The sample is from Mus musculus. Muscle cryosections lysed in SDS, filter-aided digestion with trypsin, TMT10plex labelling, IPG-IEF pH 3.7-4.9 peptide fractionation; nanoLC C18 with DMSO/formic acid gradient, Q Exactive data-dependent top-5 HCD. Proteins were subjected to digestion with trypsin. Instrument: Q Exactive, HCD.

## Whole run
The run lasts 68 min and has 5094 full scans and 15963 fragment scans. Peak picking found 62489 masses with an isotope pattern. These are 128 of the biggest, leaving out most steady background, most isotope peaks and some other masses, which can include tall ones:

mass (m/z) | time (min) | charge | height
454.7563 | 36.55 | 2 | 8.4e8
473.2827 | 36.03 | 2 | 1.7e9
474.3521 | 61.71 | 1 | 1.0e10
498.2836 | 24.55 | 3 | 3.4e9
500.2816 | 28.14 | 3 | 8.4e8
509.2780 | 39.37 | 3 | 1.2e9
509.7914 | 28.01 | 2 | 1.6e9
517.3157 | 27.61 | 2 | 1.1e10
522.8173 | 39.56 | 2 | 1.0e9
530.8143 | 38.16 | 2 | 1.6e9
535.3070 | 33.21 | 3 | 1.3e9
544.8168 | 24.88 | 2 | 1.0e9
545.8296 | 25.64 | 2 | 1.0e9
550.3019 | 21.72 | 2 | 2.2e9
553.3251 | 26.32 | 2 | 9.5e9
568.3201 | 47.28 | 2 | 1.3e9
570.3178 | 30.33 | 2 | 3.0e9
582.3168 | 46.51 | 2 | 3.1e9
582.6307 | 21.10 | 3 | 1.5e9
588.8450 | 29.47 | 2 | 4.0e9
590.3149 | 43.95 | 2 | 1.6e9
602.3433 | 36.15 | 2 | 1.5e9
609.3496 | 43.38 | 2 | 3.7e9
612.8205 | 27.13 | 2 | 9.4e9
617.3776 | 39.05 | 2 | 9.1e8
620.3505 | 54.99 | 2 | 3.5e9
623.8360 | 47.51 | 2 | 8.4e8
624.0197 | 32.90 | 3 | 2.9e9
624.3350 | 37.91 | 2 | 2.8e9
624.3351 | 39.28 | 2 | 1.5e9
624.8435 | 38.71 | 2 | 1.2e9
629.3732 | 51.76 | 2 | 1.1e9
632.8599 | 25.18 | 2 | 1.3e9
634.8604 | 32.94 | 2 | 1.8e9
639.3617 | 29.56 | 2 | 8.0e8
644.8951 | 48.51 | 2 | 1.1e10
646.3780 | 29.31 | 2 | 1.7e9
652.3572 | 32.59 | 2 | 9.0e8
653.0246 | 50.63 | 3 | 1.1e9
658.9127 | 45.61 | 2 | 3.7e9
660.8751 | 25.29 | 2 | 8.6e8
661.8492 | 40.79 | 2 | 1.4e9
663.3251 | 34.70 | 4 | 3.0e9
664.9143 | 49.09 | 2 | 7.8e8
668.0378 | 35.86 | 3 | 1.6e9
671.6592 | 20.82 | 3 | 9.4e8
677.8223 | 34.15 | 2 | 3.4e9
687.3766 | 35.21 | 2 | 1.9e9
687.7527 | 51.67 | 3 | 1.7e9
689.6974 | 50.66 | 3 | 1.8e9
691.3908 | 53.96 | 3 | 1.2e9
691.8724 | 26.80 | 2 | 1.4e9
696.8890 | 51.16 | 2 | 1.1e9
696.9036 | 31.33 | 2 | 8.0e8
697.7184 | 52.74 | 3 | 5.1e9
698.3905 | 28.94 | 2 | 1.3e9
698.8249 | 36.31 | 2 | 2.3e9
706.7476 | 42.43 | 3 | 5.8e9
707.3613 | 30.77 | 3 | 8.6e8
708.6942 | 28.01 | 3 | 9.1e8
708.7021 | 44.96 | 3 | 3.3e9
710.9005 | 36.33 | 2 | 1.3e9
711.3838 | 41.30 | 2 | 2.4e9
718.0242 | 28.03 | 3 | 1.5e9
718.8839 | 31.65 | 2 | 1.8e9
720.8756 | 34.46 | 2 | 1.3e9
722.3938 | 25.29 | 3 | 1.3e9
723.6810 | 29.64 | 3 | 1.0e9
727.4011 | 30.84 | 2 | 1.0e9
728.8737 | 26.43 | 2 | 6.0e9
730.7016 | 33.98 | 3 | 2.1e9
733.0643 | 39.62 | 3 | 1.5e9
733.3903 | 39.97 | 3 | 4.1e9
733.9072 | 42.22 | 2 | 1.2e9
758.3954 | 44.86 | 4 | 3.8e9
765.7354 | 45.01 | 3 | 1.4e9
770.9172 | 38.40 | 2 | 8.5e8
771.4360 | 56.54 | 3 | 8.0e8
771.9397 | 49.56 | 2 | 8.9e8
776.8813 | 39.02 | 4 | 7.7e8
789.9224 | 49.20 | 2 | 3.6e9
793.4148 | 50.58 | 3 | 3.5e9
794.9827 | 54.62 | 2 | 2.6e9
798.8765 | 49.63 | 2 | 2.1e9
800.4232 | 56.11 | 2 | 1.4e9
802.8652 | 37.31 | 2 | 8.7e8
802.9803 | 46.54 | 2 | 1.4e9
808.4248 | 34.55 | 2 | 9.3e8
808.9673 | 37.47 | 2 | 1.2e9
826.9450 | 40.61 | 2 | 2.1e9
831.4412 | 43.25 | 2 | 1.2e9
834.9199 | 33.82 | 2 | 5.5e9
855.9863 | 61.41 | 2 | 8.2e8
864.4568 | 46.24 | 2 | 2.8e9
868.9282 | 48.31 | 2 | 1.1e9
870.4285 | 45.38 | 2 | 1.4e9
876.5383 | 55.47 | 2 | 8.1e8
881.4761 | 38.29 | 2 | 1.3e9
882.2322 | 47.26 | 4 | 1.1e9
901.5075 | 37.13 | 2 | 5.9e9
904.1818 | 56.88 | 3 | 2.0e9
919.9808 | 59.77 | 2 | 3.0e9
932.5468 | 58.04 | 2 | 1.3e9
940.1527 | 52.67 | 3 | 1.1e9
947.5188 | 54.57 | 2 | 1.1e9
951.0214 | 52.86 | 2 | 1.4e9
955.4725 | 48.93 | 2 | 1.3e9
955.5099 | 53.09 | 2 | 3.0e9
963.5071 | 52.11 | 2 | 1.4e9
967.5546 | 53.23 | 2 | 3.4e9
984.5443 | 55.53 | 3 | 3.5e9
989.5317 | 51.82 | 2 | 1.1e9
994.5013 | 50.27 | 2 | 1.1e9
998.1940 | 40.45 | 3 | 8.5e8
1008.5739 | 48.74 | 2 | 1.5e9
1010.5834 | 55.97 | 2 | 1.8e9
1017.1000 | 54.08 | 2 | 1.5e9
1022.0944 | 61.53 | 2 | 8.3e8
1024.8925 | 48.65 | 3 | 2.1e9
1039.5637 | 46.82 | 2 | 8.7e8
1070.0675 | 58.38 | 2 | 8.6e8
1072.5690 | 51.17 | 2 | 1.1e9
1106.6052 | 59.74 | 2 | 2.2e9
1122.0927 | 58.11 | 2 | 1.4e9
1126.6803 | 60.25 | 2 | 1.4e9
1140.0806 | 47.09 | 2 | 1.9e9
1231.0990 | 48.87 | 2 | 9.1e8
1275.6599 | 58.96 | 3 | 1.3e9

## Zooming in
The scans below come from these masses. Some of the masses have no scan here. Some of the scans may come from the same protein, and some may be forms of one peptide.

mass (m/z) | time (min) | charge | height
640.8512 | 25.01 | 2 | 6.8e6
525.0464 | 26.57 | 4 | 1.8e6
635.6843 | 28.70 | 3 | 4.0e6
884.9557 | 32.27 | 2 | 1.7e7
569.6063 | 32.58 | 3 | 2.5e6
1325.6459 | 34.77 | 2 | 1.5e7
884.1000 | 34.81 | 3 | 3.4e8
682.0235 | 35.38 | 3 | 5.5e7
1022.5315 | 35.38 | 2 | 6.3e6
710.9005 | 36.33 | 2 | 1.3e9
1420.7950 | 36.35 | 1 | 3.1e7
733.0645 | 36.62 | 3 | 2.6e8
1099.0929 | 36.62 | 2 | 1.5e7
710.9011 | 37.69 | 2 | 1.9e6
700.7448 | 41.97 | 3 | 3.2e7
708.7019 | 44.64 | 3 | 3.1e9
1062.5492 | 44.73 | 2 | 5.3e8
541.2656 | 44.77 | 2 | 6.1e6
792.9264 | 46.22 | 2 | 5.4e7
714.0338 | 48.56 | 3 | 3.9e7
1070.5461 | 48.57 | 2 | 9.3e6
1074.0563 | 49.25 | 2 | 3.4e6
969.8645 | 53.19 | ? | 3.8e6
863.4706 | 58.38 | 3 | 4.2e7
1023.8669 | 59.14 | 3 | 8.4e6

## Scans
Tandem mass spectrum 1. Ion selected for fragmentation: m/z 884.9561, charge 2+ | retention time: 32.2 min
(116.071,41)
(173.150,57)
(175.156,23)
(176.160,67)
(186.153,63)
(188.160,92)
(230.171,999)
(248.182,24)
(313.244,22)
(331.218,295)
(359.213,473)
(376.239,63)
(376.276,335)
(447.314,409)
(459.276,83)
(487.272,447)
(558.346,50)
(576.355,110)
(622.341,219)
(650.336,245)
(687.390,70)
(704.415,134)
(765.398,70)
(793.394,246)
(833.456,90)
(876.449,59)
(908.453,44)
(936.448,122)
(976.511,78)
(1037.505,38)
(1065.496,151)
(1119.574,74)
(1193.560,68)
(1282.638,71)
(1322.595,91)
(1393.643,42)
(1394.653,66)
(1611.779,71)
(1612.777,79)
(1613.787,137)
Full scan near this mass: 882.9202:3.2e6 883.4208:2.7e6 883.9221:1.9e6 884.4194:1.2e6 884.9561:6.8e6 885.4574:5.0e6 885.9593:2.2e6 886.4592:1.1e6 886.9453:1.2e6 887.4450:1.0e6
ID: [TMT6plex]-EQYE[Methyl]E[Methyl]EQEAK[TMT6plex] (probable)
Labelled peaks: 230.17 tag ion, 331.22 a1+, 359.21 b1+, 376.28 y1+, 447.31 y2+, 459.28 a2+, 487.27 b2+, 558.35 y3-H2O+, 576.36 y3+, 622.34 a3+, 650.34 b3+, 687.39 y4-NH3+, 704.42 y4+, 765.40 a4+, 793.39 b4+, 833.46 y5+, 876.45 parent-NH3++, 908.45 a5+, 936.45 b5+, 976.51 y6+, 1037.51 a6+, 1065.50 b6+, 1119.57 y7+, 1193.56 b7+, 1282.64 y8+, 1322.60 b8+, 1393.64 b9+, 1394.65 b9+ iso1

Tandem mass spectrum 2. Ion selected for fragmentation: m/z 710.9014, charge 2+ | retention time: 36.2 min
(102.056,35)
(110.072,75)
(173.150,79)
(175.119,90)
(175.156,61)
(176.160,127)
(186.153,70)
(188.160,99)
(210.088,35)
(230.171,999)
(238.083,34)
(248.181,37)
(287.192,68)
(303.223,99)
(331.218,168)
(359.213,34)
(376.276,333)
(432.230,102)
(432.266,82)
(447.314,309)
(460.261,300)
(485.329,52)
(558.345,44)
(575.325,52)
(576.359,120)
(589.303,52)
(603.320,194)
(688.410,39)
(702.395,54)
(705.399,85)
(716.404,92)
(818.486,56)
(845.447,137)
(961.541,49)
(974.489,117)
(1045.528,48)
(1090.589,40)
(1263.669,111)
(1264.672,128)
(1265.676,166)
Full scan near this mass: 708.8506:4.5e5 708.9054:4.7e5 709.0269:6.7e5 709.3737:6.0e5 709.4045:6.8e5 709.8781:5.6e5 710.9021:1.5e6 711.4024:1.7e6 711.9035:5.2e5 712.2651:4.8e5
ID: [TMT6plex]-TEE[Methyl]LEEAK[TMT6plex] (probable)
Labelled peaks: 102.06 imm. E, 230.17 tag ion, 303.22 a1+, 331.22 b1+, 376.28 y1+, 432.27 a2+, 447.31 y2+, 460.26 b2+, 558.35 y3-H2O+, 575.33 a3+, 576.36 y3+, 603.32 b3+, 688.41 a4+, 702.40 parent-NH3++, 705.40 y4+, 716.40 b4+, 818.49 y5+, 845.45 b5+, 961.54 y6+, 974.49 b6+, 1045.53 b7+, 1090.59 y7+

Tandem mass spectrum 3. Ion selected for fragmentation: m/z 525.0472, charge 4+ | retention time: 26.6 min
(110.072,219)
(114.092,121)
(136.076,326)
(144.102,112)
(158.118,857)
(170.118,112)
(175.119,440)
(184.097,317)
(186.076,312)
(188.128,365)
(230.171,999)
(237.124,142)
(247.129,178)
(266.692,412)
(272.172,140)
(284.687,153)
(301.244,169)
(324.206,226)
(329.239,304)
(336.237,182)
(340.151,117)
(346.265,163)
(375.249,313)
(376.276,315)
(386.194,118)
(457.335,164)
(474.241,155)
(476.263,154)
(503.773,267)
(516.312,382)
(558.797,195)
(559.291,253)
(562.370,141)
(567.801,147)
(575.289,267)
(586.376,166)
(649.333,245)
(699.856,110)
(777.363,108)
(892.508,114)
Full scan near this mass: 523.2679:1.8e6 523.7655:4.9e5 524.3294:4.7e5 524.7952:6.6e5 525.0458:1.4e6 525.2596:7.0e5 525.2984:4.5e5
ID: VK[TMT6plex]ELTYQTEEDRK[TMT6plex] (confident)
Labelled peaks: 136.08 imm. Y, 230.17 tag ion, 266.69 y2++, 284.69 b3-H2O++, 324.21 y3++, 376.28 y1+, 457.34 b2+, 503.77 y6++, 558.80 y7-H2O++, 559.29 y7-NH3++, 567.80 y7++, 586.38 b3+, 649.33 y8++, 699.86 y9++

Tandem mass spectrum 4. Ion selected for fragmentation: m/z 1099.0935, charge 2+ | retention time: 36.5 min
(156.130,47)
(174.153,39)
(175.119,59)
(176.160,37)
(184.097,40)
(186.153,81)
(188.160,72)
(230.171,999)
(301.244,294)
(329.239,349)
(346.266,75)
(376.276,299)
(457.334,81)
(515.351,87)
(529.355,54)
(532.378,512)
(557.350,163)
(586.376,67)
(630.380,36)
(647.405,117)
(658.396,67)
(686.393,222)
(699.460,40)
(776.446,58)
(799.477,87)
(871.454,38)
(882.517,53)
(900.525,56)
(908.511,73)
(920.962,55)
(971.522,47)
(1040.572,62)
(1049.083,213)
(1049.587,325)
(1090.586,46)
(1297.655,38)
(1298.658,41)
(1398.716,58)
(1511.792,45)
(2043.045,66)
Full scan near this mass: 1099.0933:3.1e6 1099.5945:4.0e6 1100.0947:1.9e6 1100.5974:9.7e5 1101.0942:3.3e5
Against scan 3, the neutral mass is about 100.01 Da heavier. Recurring here: scan 3's y1+. Shifted by that mass: scan 3's b2+ to 557.35, b3+ to 686.39.
ID: [TMT6plex]-VK[Succinyl]ELTYQTEEDRK[TMT6plex] (probable)
Labelled peaks: 230.17 tag ion, 301.24 a1+, 329.24 b1+, 376.28 y1+, 515.35 y2-NH3+, 529.36 a2+, 532.38 y2+, 557.35 b2+, 630.38 y3-NH3+, 647.41 y3+, 658.40 a3+, 686.39 b3+, 776.45 y4+, 799.48 b4+, 882.52 b5-H2O+, 900.53 b5+, 1090.59 parent-NH3++, 1297.66 y8+, 1298.66 y8+ iso1, 1398.72 y9+, 1511.79 y10+

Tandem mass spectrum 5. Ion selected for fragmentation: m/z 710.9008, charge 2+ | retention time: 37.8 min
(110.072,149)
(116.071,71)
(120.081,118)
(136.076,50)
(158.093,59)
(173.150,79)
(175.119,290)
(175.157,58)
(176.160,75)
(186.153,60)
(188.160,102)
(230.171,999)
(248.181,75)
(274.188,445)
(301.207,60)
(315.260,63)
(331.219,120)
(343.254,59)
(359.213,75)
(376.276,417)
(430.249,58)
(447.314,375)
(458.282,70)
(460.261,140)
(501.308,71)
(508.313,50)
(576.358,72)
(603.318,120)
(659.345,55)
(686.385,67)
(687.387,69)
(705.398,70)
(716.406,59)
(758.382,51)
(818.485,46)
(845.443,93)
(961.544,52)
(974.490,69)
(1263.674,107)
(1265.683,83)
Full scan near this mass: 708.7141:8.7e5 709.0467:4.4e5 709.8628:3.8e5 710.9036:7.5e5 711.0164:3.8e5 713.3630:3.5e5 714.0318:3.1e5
Same precursor as scan 2, but 2 min later. Shared peaks include that scan's b5+, b6+, y1+, y2+, y3+, y4+, y5+ and y6+.
ID: [TMT6plex]-TEE[Methyl]LEEAK[TMT6plex] (probable)
Labelled peaks: 230.17 tag ion, 331.22 b1+, 376.28 y1+, 447.31 y2+, 460.26 b2+, 576.36 y3+, 603.32 b3+, 687.39 y4-H2O+, 705.40 y4+, 716.41 b4+, 818.49 y5+, 845.44 b5+, 961.54 y6+, 974.49 b6+

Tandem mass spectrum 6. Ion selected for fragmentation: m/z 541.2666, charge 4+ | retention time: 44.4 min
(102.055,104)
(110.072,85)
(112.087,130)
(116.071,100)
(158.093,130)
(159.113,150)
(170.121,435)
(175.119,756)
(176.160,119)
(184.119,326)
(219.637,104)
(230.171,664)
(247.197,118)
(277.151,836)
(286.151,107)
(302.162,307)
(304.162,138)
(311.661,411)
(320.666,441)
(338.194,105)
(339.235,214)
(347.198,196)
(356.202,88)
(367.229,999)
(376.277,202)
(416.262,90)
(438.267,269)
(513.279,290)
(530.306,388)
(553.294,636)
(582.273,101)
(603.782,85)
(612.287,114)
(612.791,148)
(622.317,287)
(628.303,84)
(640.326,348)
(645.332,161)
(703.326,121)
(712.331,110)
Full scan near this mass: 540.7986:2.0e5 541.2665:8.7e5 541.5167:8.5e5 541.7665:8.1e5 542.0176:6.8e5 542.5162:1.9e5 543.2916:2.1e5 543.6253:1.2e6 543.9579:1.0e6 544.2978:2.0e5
ID: [TMT6plex]-HADSVAELGEQIDNLQR + a potassium ion in place of a proton (+37.956 Da) (site open) (probable)
Labelled peaks: 102.06 imm. E, 110.07 imm. H, 112.09 imm. R-NH3, 158.09 y1-NH3+, 175.12 y1+, 184.12 b1++, 219.64 b2++, 230.17 tag ion, 277.15 b3++, 286.15 y2-NH3+, 311.66 b4-H2O++, 320.67 b4++, 339.24 a1+, 367.23 b1+, 416.26 y3+, 438.27 b2+, 513.28 y4-NH3+, 530.31 y4+, 553.29 b3+, 603.78 y10-NH3++, 622.32 b4-H2O+, 628.30 y5-NH3+, 640.33 b4+, 645.33 y5+, 703.33 y12-H2O++, 712.33 y12++

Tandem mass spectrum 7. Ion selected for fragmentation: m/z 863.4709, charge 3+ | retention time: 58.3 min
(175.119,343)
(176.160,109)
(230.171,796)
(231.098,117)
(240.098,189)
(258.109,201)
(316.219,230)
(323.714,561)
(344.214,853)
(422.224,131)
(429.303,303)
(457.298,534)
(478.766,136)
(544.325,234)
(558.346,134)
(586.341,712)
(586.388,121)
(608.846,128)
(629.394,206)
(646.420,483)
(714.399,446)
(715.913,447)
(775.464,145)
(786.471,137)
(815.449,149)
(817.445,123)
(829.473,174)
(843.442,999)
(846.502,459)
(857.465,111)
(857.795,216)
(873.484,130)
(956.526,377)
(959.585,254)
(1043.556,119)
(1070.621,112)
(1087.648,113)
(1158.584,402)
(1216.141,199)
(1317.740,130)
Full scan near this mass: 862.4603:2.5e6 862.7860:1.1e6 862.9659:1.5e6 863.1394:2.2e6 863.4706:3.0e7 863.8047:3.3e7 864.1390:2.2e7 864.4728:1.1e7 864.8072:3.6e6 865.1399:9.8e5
ID: [TMT6plex]-NLQ[Deamidated]QEISDLTEQIAEGGK[TMT6plex]R (confident)
Labelled peaks: 175.12 y1+, 230.17 tag ion, 231.10 internal-TE, 258.11 internal-Q[Deamidated]Q, 316.22 a1+, 323.71 y4++, 344.21 b1+, 429.30 a2+, 457.30 b2+, 544.33 y8++, 558.35 a3+, 586.34 b3+, 608.85 y9++, 629.39 y4-NH3+, 646.42 y4+, 714.40 b4+, 715.91 y11++, 775.46 y5+, 815.45 a5+, 829.47 y6-NH3+, 843.44 b5+, 846.50 y6+, 857.47 parent-H2O+++, 857.80 parent-NH3+++, 873.48 y14++, 956.53 b6+, 959.59 y7+, 1043.56 b7+, 1070.62 y8-NH3+, 1087.65 y8+, 1158.58 b8+, 1317.74 y10+

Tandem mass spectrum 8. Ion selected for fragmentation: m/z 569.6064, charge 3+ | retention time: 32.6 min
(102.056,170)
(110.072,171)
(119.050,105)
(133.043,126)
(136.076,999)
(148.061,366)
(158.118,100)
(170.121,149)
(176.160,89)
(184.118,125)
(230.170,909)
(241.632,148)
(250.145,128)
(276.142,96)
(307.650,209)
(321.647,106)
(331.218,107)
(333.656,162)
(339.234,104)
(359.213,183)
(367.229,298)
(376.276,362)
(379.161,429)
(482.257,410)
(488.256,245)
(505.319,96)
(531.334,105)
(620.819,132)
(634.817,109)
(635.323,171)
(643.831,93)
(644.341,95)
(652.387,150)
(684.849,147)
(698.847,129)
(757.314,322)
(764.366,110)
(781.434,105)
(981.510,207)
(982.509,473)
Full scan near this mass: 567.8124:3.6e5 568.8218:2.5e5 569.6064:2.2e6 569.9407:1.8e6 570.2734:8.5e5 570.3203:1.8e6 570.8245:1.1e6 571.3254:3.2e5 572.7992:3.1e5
ID: [TMT6plex]-HDC[Carbamidomethyl]DLLREQYE (confident)
Labelled peaks: 102.06 imm. E, 110.07 imm. H, 133.04 imm. C(cam), 136.08 imm. Y, 148.06 y1+, 184.12 b1++, 230.17 tag ion, 241.63 b2++, 321.65 b3++, 339.23 a1+, 367.23 b1+, 379.16 b4++, 482.26 b2+, 634.82 b8++, 635.32 b8++ iso1, 698.85 b9++, 757.31 b4+

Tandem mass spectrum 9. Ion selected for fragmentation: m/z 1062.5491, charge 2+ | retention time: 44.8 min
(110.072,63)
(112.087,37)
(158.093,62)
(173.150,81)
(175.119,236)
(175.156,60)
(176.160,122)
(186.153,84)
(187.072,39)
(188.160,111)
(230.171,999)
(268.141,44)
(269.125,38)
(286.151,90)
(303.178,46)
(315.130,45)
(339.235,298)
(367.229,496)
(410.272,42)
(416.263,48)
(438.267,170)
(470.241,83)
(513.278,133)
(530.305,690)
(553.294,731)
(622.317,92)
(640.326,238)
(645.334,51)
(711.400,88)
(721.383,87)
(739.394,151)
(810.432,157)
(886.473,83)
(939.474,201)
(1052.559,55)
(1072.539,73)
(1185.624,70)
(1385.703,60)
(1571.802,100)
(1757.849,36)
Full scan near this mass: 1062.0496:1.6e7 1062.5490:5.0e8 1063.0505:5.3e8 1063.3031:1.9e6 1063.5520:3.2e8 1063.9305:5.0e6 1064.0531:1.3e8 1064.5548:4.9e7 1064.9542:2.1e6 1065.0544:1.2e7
Compared with scan 6, the neutral mass is about 37.95 Da lighter. Recurring here: scan 6's b1+, b2+, b3+, b4+, y1+, y3+, y4+ and y5+.
ID: [TMT6plex]-HADSVAELGEQIDNLQR (confident)
Labelled peaks: 110.07 imm. H, 112.09 imm. R-NH3, 158.09 y1-NH3+, 175.12 y1+, 187.07 internal-AD, 230.17 tag ion, 286.15 y2-NH3+, 303.18 y2+, 315.13 internal-GEQ, 339.24 a1+, 367.23 b1+, 410.27 a2+, 416.26 y3+, 438.27 b2+, 513.28 y4-NH3+, 530.31 y4+, 553.29 b3+, 622.32 b4-H2O+, 640.33 b4+, 645.33 y5+, 711.40 a5+, 721.38 b5-H2O+, 739.39 b5+, 810.43 b6+, 886.47 y7+, 939.47 b7+, 1052.56 b8+, 1072.54 y9+, 1185.62 y10+, 1385.70 y12+, 1571.80 y14+

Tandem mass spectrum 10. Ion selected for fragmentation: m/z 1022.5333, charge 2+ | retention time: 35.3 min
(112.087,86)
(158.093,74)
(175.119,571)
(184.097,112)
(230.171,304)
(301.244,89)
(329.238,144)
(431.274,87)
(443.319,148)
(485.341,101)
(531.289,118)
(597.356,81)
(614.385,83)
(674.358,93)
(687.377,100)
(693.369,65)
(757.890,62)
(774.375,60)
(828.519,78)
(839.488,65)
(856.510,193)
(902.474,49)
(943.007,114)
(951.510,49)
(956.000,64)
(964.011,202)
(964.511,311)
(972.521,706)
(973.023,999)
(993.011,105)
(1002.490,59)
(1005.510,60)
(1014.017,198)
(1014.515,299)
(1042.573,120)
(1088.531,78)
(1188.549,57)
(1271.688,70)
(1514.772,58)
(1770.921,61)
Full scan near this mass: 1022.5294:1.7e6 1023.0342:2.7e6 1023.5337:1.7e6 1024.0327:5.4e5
ID: [TMT6plex]-VRELEGEVENEQK[Succinyl]R (probable)
Labelled peaks: 112.09 imm. R-NH3, 158.09 y1-NH3+, 175.12 y1+, 230.17 tag ion, 301.24 a1+, 329.24 b1+, 485.34 b2+, 531.29 y3+, 597.36 b3-NH3+, 614.39 b3+, 774.38 y5+, 828.52 a5+, 839.49 b5-NH3+, 856.51 b5+, 1002.49 y7+, 1014.02 parent-NH3++, 1014.52 parent-NH3++ iso1, 1042.57 b7+, 1188.55 y9+

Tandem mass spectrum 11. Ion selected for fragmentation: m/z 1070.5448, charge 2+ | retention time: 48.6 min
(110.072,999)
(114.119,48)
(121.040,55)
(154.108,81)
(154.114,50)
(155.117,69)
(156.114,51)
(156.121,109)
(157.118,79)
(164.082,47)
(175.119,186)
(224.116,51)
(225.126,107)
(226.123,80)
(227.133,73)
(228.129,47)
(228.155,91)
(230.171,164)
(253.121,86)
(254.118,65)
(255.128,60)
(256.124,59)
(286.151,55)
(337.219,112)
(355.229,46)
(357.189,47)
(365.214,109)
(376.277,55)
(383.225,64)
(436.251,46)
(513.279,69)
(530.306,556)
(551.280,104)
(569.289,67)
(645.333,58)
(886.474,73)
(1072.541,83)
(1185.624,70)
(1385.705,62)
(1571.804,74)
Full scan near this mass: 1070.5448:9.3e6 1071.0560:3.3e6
Against scan 9, this peptide measures about 15.99 Da heavier. Recurring here: scan 9's y1+, y4+, y5+, y7+, y9+, y10+, y12+ and y14+. Shifted by that mass: scan 9's b1+ to 383.23, b3+ to 569.29.
ID: [TMT6plex]-H[Oxidation]ADSVAELGEQIDNLQR (probable)
Labelled peaks: 110.07 imm. H, 175.12 y1+, 230.17 tag ion, 286.15 y2-NH3+, 355.23 a1+, 383.23 b1+, 436.25 b2-H2O+, 513.28 y4-NH3+, 530.31 y4+, 551.28 b3-H2O+, 569.29 b3+, 645.33 y5+, 886.47 y7+, 1072.54 y9+, 1185.62 y10+, 1385.71 y12+, 1571.80 y14+

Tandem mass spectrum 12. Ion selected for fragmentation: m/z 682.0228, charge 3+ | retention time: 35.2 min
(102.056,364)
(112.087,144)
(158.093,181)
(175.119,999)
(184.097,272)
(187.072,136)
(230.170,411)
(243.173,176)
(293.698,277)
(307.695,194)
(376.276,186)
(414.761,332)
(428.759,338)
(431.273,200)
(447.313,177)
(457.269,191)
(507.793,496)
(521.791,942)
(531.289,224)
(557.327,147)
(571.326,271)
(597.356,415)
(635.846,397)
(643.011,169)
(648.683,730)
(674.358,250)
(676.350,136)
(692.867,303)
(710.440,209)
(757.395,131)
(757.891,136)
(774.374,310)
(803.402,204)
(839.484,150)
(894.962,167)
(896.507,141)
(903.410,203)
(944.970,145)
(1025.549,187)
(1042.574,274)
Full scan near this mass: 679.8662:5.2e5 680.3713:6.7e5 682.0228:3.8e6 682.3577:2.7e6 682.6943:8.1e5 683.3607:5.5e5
Same neutral mass as scan 10, in a different charge state and at about the same time. The peaks in common include scan 10's b7+, y1+, y3+ and y5+.
ID: [TMT6plex]-VRELEGEVENEQK[Succinyl]R (probable)
Labelled peaks: 102.06 imm. E, 112.09 imm. R-NH3, 158.09 y1-NH3+, 175.12 y1+, 187.07 internal-EG, 230.17 tag ion, 243.17 b2++, 307.70 b3++, 428.76 b5++, 457.27 b6++, 521.79 b7++, 531.29 y3+, 571.33 b8++, 597.36 b3-NH3+, 635.85 b9++, 676.35 parent-NH3+++, 692.87 b10++, 710.44 b4-NH3+, 757.40 b11++, 757.89 b11++ iso1, 774.37 y5+, 839.48 b5-NH3+, 896.51 b6-NH3+, 903.41 y6+, 1025.55 b7-NH3+, 1042.57 b7+

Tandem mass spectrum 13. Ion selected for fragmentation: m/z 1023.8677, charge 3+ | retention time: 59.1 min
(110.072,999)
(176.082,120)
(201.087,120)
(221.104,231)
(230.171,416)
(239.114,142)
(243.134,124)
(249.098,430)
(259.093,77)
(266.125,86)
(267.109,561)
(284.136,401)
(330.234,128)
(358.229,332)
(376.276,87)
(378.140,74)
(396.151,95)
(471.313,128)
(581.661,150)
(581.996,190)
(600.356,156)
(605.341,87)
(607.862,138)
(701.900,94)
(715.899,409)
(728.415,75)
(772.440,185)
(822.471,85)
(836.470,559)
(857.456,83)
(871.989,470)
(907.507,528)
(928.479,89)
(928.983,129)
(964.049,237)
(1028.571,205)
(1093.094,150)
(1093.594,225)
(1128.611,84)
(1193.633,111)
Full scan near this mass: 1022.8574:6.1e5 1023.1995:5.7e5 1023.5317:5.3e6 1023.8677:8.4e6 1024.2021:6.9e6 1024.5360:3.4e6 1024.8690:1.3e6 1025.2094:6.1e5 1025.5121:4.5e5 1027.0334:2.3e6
ID: [TMT6plex]-QIEQEK[TMT6plex]SELQAALEEAEASLEHE (probable)
Labelled peaks: 110.07 imm. H, 201.09 internal-EA, 230.17 tag ion, 243.13 internal-IE, 259.09 internal-EE, 267.11 y2-H2O+, 330.23 a1+, 358.23 b1+, 396.15 y3-H2O+, 471.31 b2+, 600.36 b3+, 607.86 b6++, 715.90 b8++, 728.42 b4+, 772.44 b9++, 836.47 b10++, 857.46 b5+, 871.99 b11++, 907.51 b12++, 964.05 b13++, 1028.57 b14++, 1093.09 b15++, 1093.59 b15++ iso1, 1128.61 b16++

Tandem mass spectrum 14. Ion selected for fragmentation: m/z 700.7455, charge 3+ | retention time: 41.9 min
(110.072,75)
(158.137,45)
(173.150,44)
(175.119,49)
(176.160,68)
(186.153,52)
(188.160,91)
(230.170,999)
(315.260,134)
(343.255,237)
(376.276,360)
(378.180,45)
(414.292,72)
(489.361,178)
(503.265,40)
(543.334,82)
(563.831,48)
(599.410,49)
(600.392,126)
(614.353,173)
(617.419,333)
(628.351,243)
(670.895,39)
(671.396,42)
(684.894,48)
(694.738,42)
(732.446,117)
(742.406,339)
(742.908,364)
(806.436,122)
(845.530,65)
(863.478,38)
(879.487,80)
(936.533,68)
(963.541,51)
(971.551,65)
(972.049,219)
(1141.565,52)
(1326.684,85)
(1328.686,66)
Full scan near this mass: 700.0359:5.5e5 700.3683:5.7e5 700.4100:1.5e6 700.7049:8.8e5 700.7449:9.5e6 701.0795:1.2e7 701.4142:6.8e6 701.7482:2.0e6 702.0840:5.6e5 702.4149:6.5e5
ID: [TMT6plex]-IAEK[TMT6plex]D[Dehydrated]EEIDQLK[TMT6plex] (likely); [TMT6plex]-IAEK[TMT6plex]DE[Dehydrated]EIDQLK[TMT6plex] (unlikely)
Too few site-determining ions to place the modification firmly.
Labelled peaks (top candidate): 230.17 tag ion, 315.26 a1+, 343.26 b1+, 376.28 y1+, 414.29 b2+, 489.36 y2+, 543.33 b3+, 563.83 b6++, 599.41 y3-H2O+, 600.39 y3-NH3+, 617.42 y3+, 628.35 b7++, 684.89 b8++, 694.74 parent-H2O+++, 732.45 y4+, 742.41 b9++, 742.91 b9++ iso1, 806.44 b10++, 845.53 y5+, 879.49 y11++

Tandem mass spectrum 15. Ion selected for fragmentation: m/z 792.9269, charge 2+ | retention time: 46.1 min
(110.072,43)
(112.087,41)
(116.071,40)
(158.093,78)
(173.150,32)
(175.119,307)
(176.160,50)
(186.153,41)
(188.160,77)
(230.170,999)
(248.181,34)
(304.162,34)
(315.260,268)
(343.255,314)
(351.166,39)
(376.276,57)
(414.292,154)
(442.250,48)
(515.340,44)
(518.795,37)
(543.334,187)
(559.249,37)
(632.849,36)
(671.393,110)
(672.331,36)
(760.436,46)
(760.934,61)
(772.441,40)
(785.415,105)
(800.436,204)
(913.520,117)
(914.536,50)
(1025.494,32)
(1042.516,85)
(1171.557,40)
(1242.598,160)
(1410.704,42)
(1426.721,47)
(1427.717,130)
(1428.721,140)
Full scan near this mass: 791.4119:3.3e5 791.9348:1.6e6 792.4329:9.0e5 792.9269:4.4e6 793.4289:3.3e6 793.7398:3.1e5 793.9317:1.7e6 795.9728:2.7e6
ID: [TMT6plex]-IAEQELLD[Dehydrated]ASER (likely); [TMT6plex]-IAEQELLDAS[Dehydrated]ER (unlikely)
Too few site-determining ions to place the modification firmly.
Labelled peaks (top candidate): 112.09 imm. R-NH3, 158.09 y1-NH3+, 175.12 y1+, 230.17 tag ion, 304.16 y2+, 315.26 a1+, 343.26 b1+, 414.29 b2+, 515.34 a3+, 543.33 b3+, 559.25 y5+, 671.39 b4+, 672.33 y6+, 772.44 a5+, 785.42 y7+, 800.44 b5+, 913.52 b6+, 1025.49 y9-NH3+, 1042.52 y9+, 1171.56 y10+, 1242.60 y11+

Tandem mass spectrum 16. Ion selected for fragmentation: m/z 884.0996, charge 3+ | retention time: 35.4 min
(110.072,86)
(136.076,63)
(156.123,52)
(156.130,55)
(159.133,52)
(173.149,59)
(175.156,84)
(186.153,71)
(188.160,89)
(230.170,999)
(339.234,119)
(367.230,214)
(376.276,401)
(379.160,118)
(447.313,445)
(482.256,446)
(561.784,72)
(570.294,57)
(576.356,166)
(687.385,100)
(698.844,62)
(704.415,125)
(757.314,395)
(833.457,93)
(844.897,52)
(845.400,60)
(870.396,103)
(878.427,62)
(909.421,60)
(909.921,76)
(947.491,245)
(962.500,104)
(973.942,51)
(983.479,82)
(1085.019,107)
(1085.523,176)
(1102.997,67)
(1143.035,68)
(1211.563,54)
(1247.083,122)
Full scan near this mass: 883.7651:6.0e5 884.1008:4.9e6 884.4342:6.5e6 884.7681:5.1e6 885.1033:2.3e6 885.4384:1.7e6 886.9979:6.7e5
Compared with scan 8, the neutral mass is about 943.48 Da heavier. Shared peaks include scan 8's b1+, b2+, b4+, b4++ and b9++.
ID: [TMT6plex]-HDC[Carbamidomethyl]DLLREQYEEEQEAK[TMT6plex] (confident)
Labelled peaks: 110.07 imm. H, 136.08 imm. Y, 230.17 tag ion, 339.23 a1+, 367.23 b1+, 376.28 y1+, 379.16 b4++, 447.31 y2+, 482.26 b2+, 561.78 b7-NH3++, 570.29 b7++, 576.36 y3+, 687.39 y4-NH3+, 698.84 b9++, 704.42 y4+, 757.31 b4+, 833.46 y5+, 844.90 b11++, 845.40 b11++ iso1, 870.40 b5+, 878.43 parent-NH3+++, 909.42 b12++, 909.92 b12++ iso1, 947.49 y13++, 962.50 y6+, 973.94 b13++, 983.48 b6+, 1085.02 y15++, 1085.52 y15++ iso1

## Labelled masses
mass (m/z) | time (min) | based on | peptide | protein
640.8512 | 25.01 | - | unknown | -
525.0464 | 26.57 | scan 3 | VK[TMT6plex]ELTYQTEEDRK[TMT6plex] | Myh1 (or a close relative)
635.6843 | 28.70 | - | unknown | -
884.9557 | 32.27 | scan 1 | [TMT6plex]-EQYE[Methyl]E[Methyl]EQEAK[TMT6plex] | Myh1 (or a close relative)
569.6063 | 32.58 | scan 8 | [TMT6plex]-HDC[Carbamidomethyl]DLLREQYE | Myh1 (or a close relative)
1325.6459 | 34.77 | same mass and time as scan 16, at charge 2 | [TMT6plex]-HDC[Carbamidomethyl]DLLREQYEEEQEAK[TMT6plex] | Myh1 (or a close relative)
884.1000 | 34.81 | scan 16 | [TMT6plex]-HDC[Carbamidomethyl]DLLREQYEEEQEAK[TMT6plex] | Myh1 (or a close relative)
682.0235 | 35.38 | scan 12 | [TMT6plex]-VRELEGEVENEQK[Succinyl]R | Myh1 (or a close relative)
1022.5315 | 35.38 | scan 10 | [TMT6plex]-VRELEGEVENEQK[Succinyl]R | Myh1 (or a close relative)
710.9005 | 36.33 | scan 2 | [TMT6plex]-TEE[Methyl]LEEAK[TMT6plex] | Myh1 (or a close relative)
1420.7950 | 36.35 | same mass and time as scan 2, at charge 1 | [TMT6plex]-TEE[Methyl]LEEAK[TMT6plex] | Myh1 (or a close relative)
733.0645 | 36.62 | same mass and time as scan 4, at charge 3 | [TMT6plex]-VK[Succinyl]ELTYQTEEDRK[TMT6plex] | Myh1 (or a close relative)
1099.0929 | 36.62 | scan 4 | [TMT6plex]-VK[Succinyl]ELTYQTEEDRK[TMT6plex] | Myh1 (or a close relative)
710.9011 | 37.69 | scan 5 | [TMT6plex]-TEE[Methyl]LEEAK[TMT6plex] | Myh1 (or a close relative)
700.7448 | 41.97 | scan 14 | [TMT6plex]-IAEK[TMT6plex]D[Dehydrated]EEIDQLK[TMT6plex] (site uncertain) | Myh1 (or a close relative)
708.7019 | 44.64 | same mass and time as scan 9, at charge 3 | [TMT6plex]-HADSVAELGEQIDNLQR | Myh1 (or a close relative)
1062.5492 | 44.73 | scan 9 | [TMT6plex]-HADSVAELGEQIDNLQR | Myh1 (or a close relative)
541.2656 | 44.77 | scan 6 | [TMT6plex]-HADSVAELGEQIDNLQR, carrying a potassium ion in place of a proton (+37.956 Da) at an undetermined site | Myh1 (or a close relative)
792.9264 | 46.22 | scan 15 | [TMT6plex]-IAEQELLD[Dehydrated]ASER (site uncertain) | Myh1 (or a close relative)
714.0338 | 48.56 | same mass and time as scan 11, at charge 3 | [TMT6plex]-H[Oxidation]ADSVAELGEQIDNLQR | Myh1 (or a close relative)
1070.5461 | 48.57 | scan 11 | [TMT6plex]-H[Oxidation]ADSVAELGEQIDNLQR | Myh1 (or a close relative)
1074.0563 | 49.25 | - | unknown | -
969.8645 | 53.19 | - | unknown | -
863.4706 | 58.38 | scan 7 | [TMT6plex]-NLQ[Deamidated]QEISDLTEQIAEGGK[TMT6plex]R | Myh1 (or a close relative)
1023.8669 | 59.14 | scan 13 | [TMT6plex]-QIEQEK[TMT6plex]SELQAALEEAEASLEHE | Myh1

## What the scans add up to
- Scans 1, 2, 3, 4, 5, 6, 7, 8, 9, 10, 11, 12, 13, 14, 15 and 16: 11 peptides of Myosin-1 (Myh1, Q5SX40). These scans cover residues 1203-1219, 1345-1361, 1390-1397, 1511-1529, 1539-1561, 1583-1594, 1708-1719, 1826-1839 and 1854-1866 of its 1942 residues. 10 of the peptides could also come from a close relative.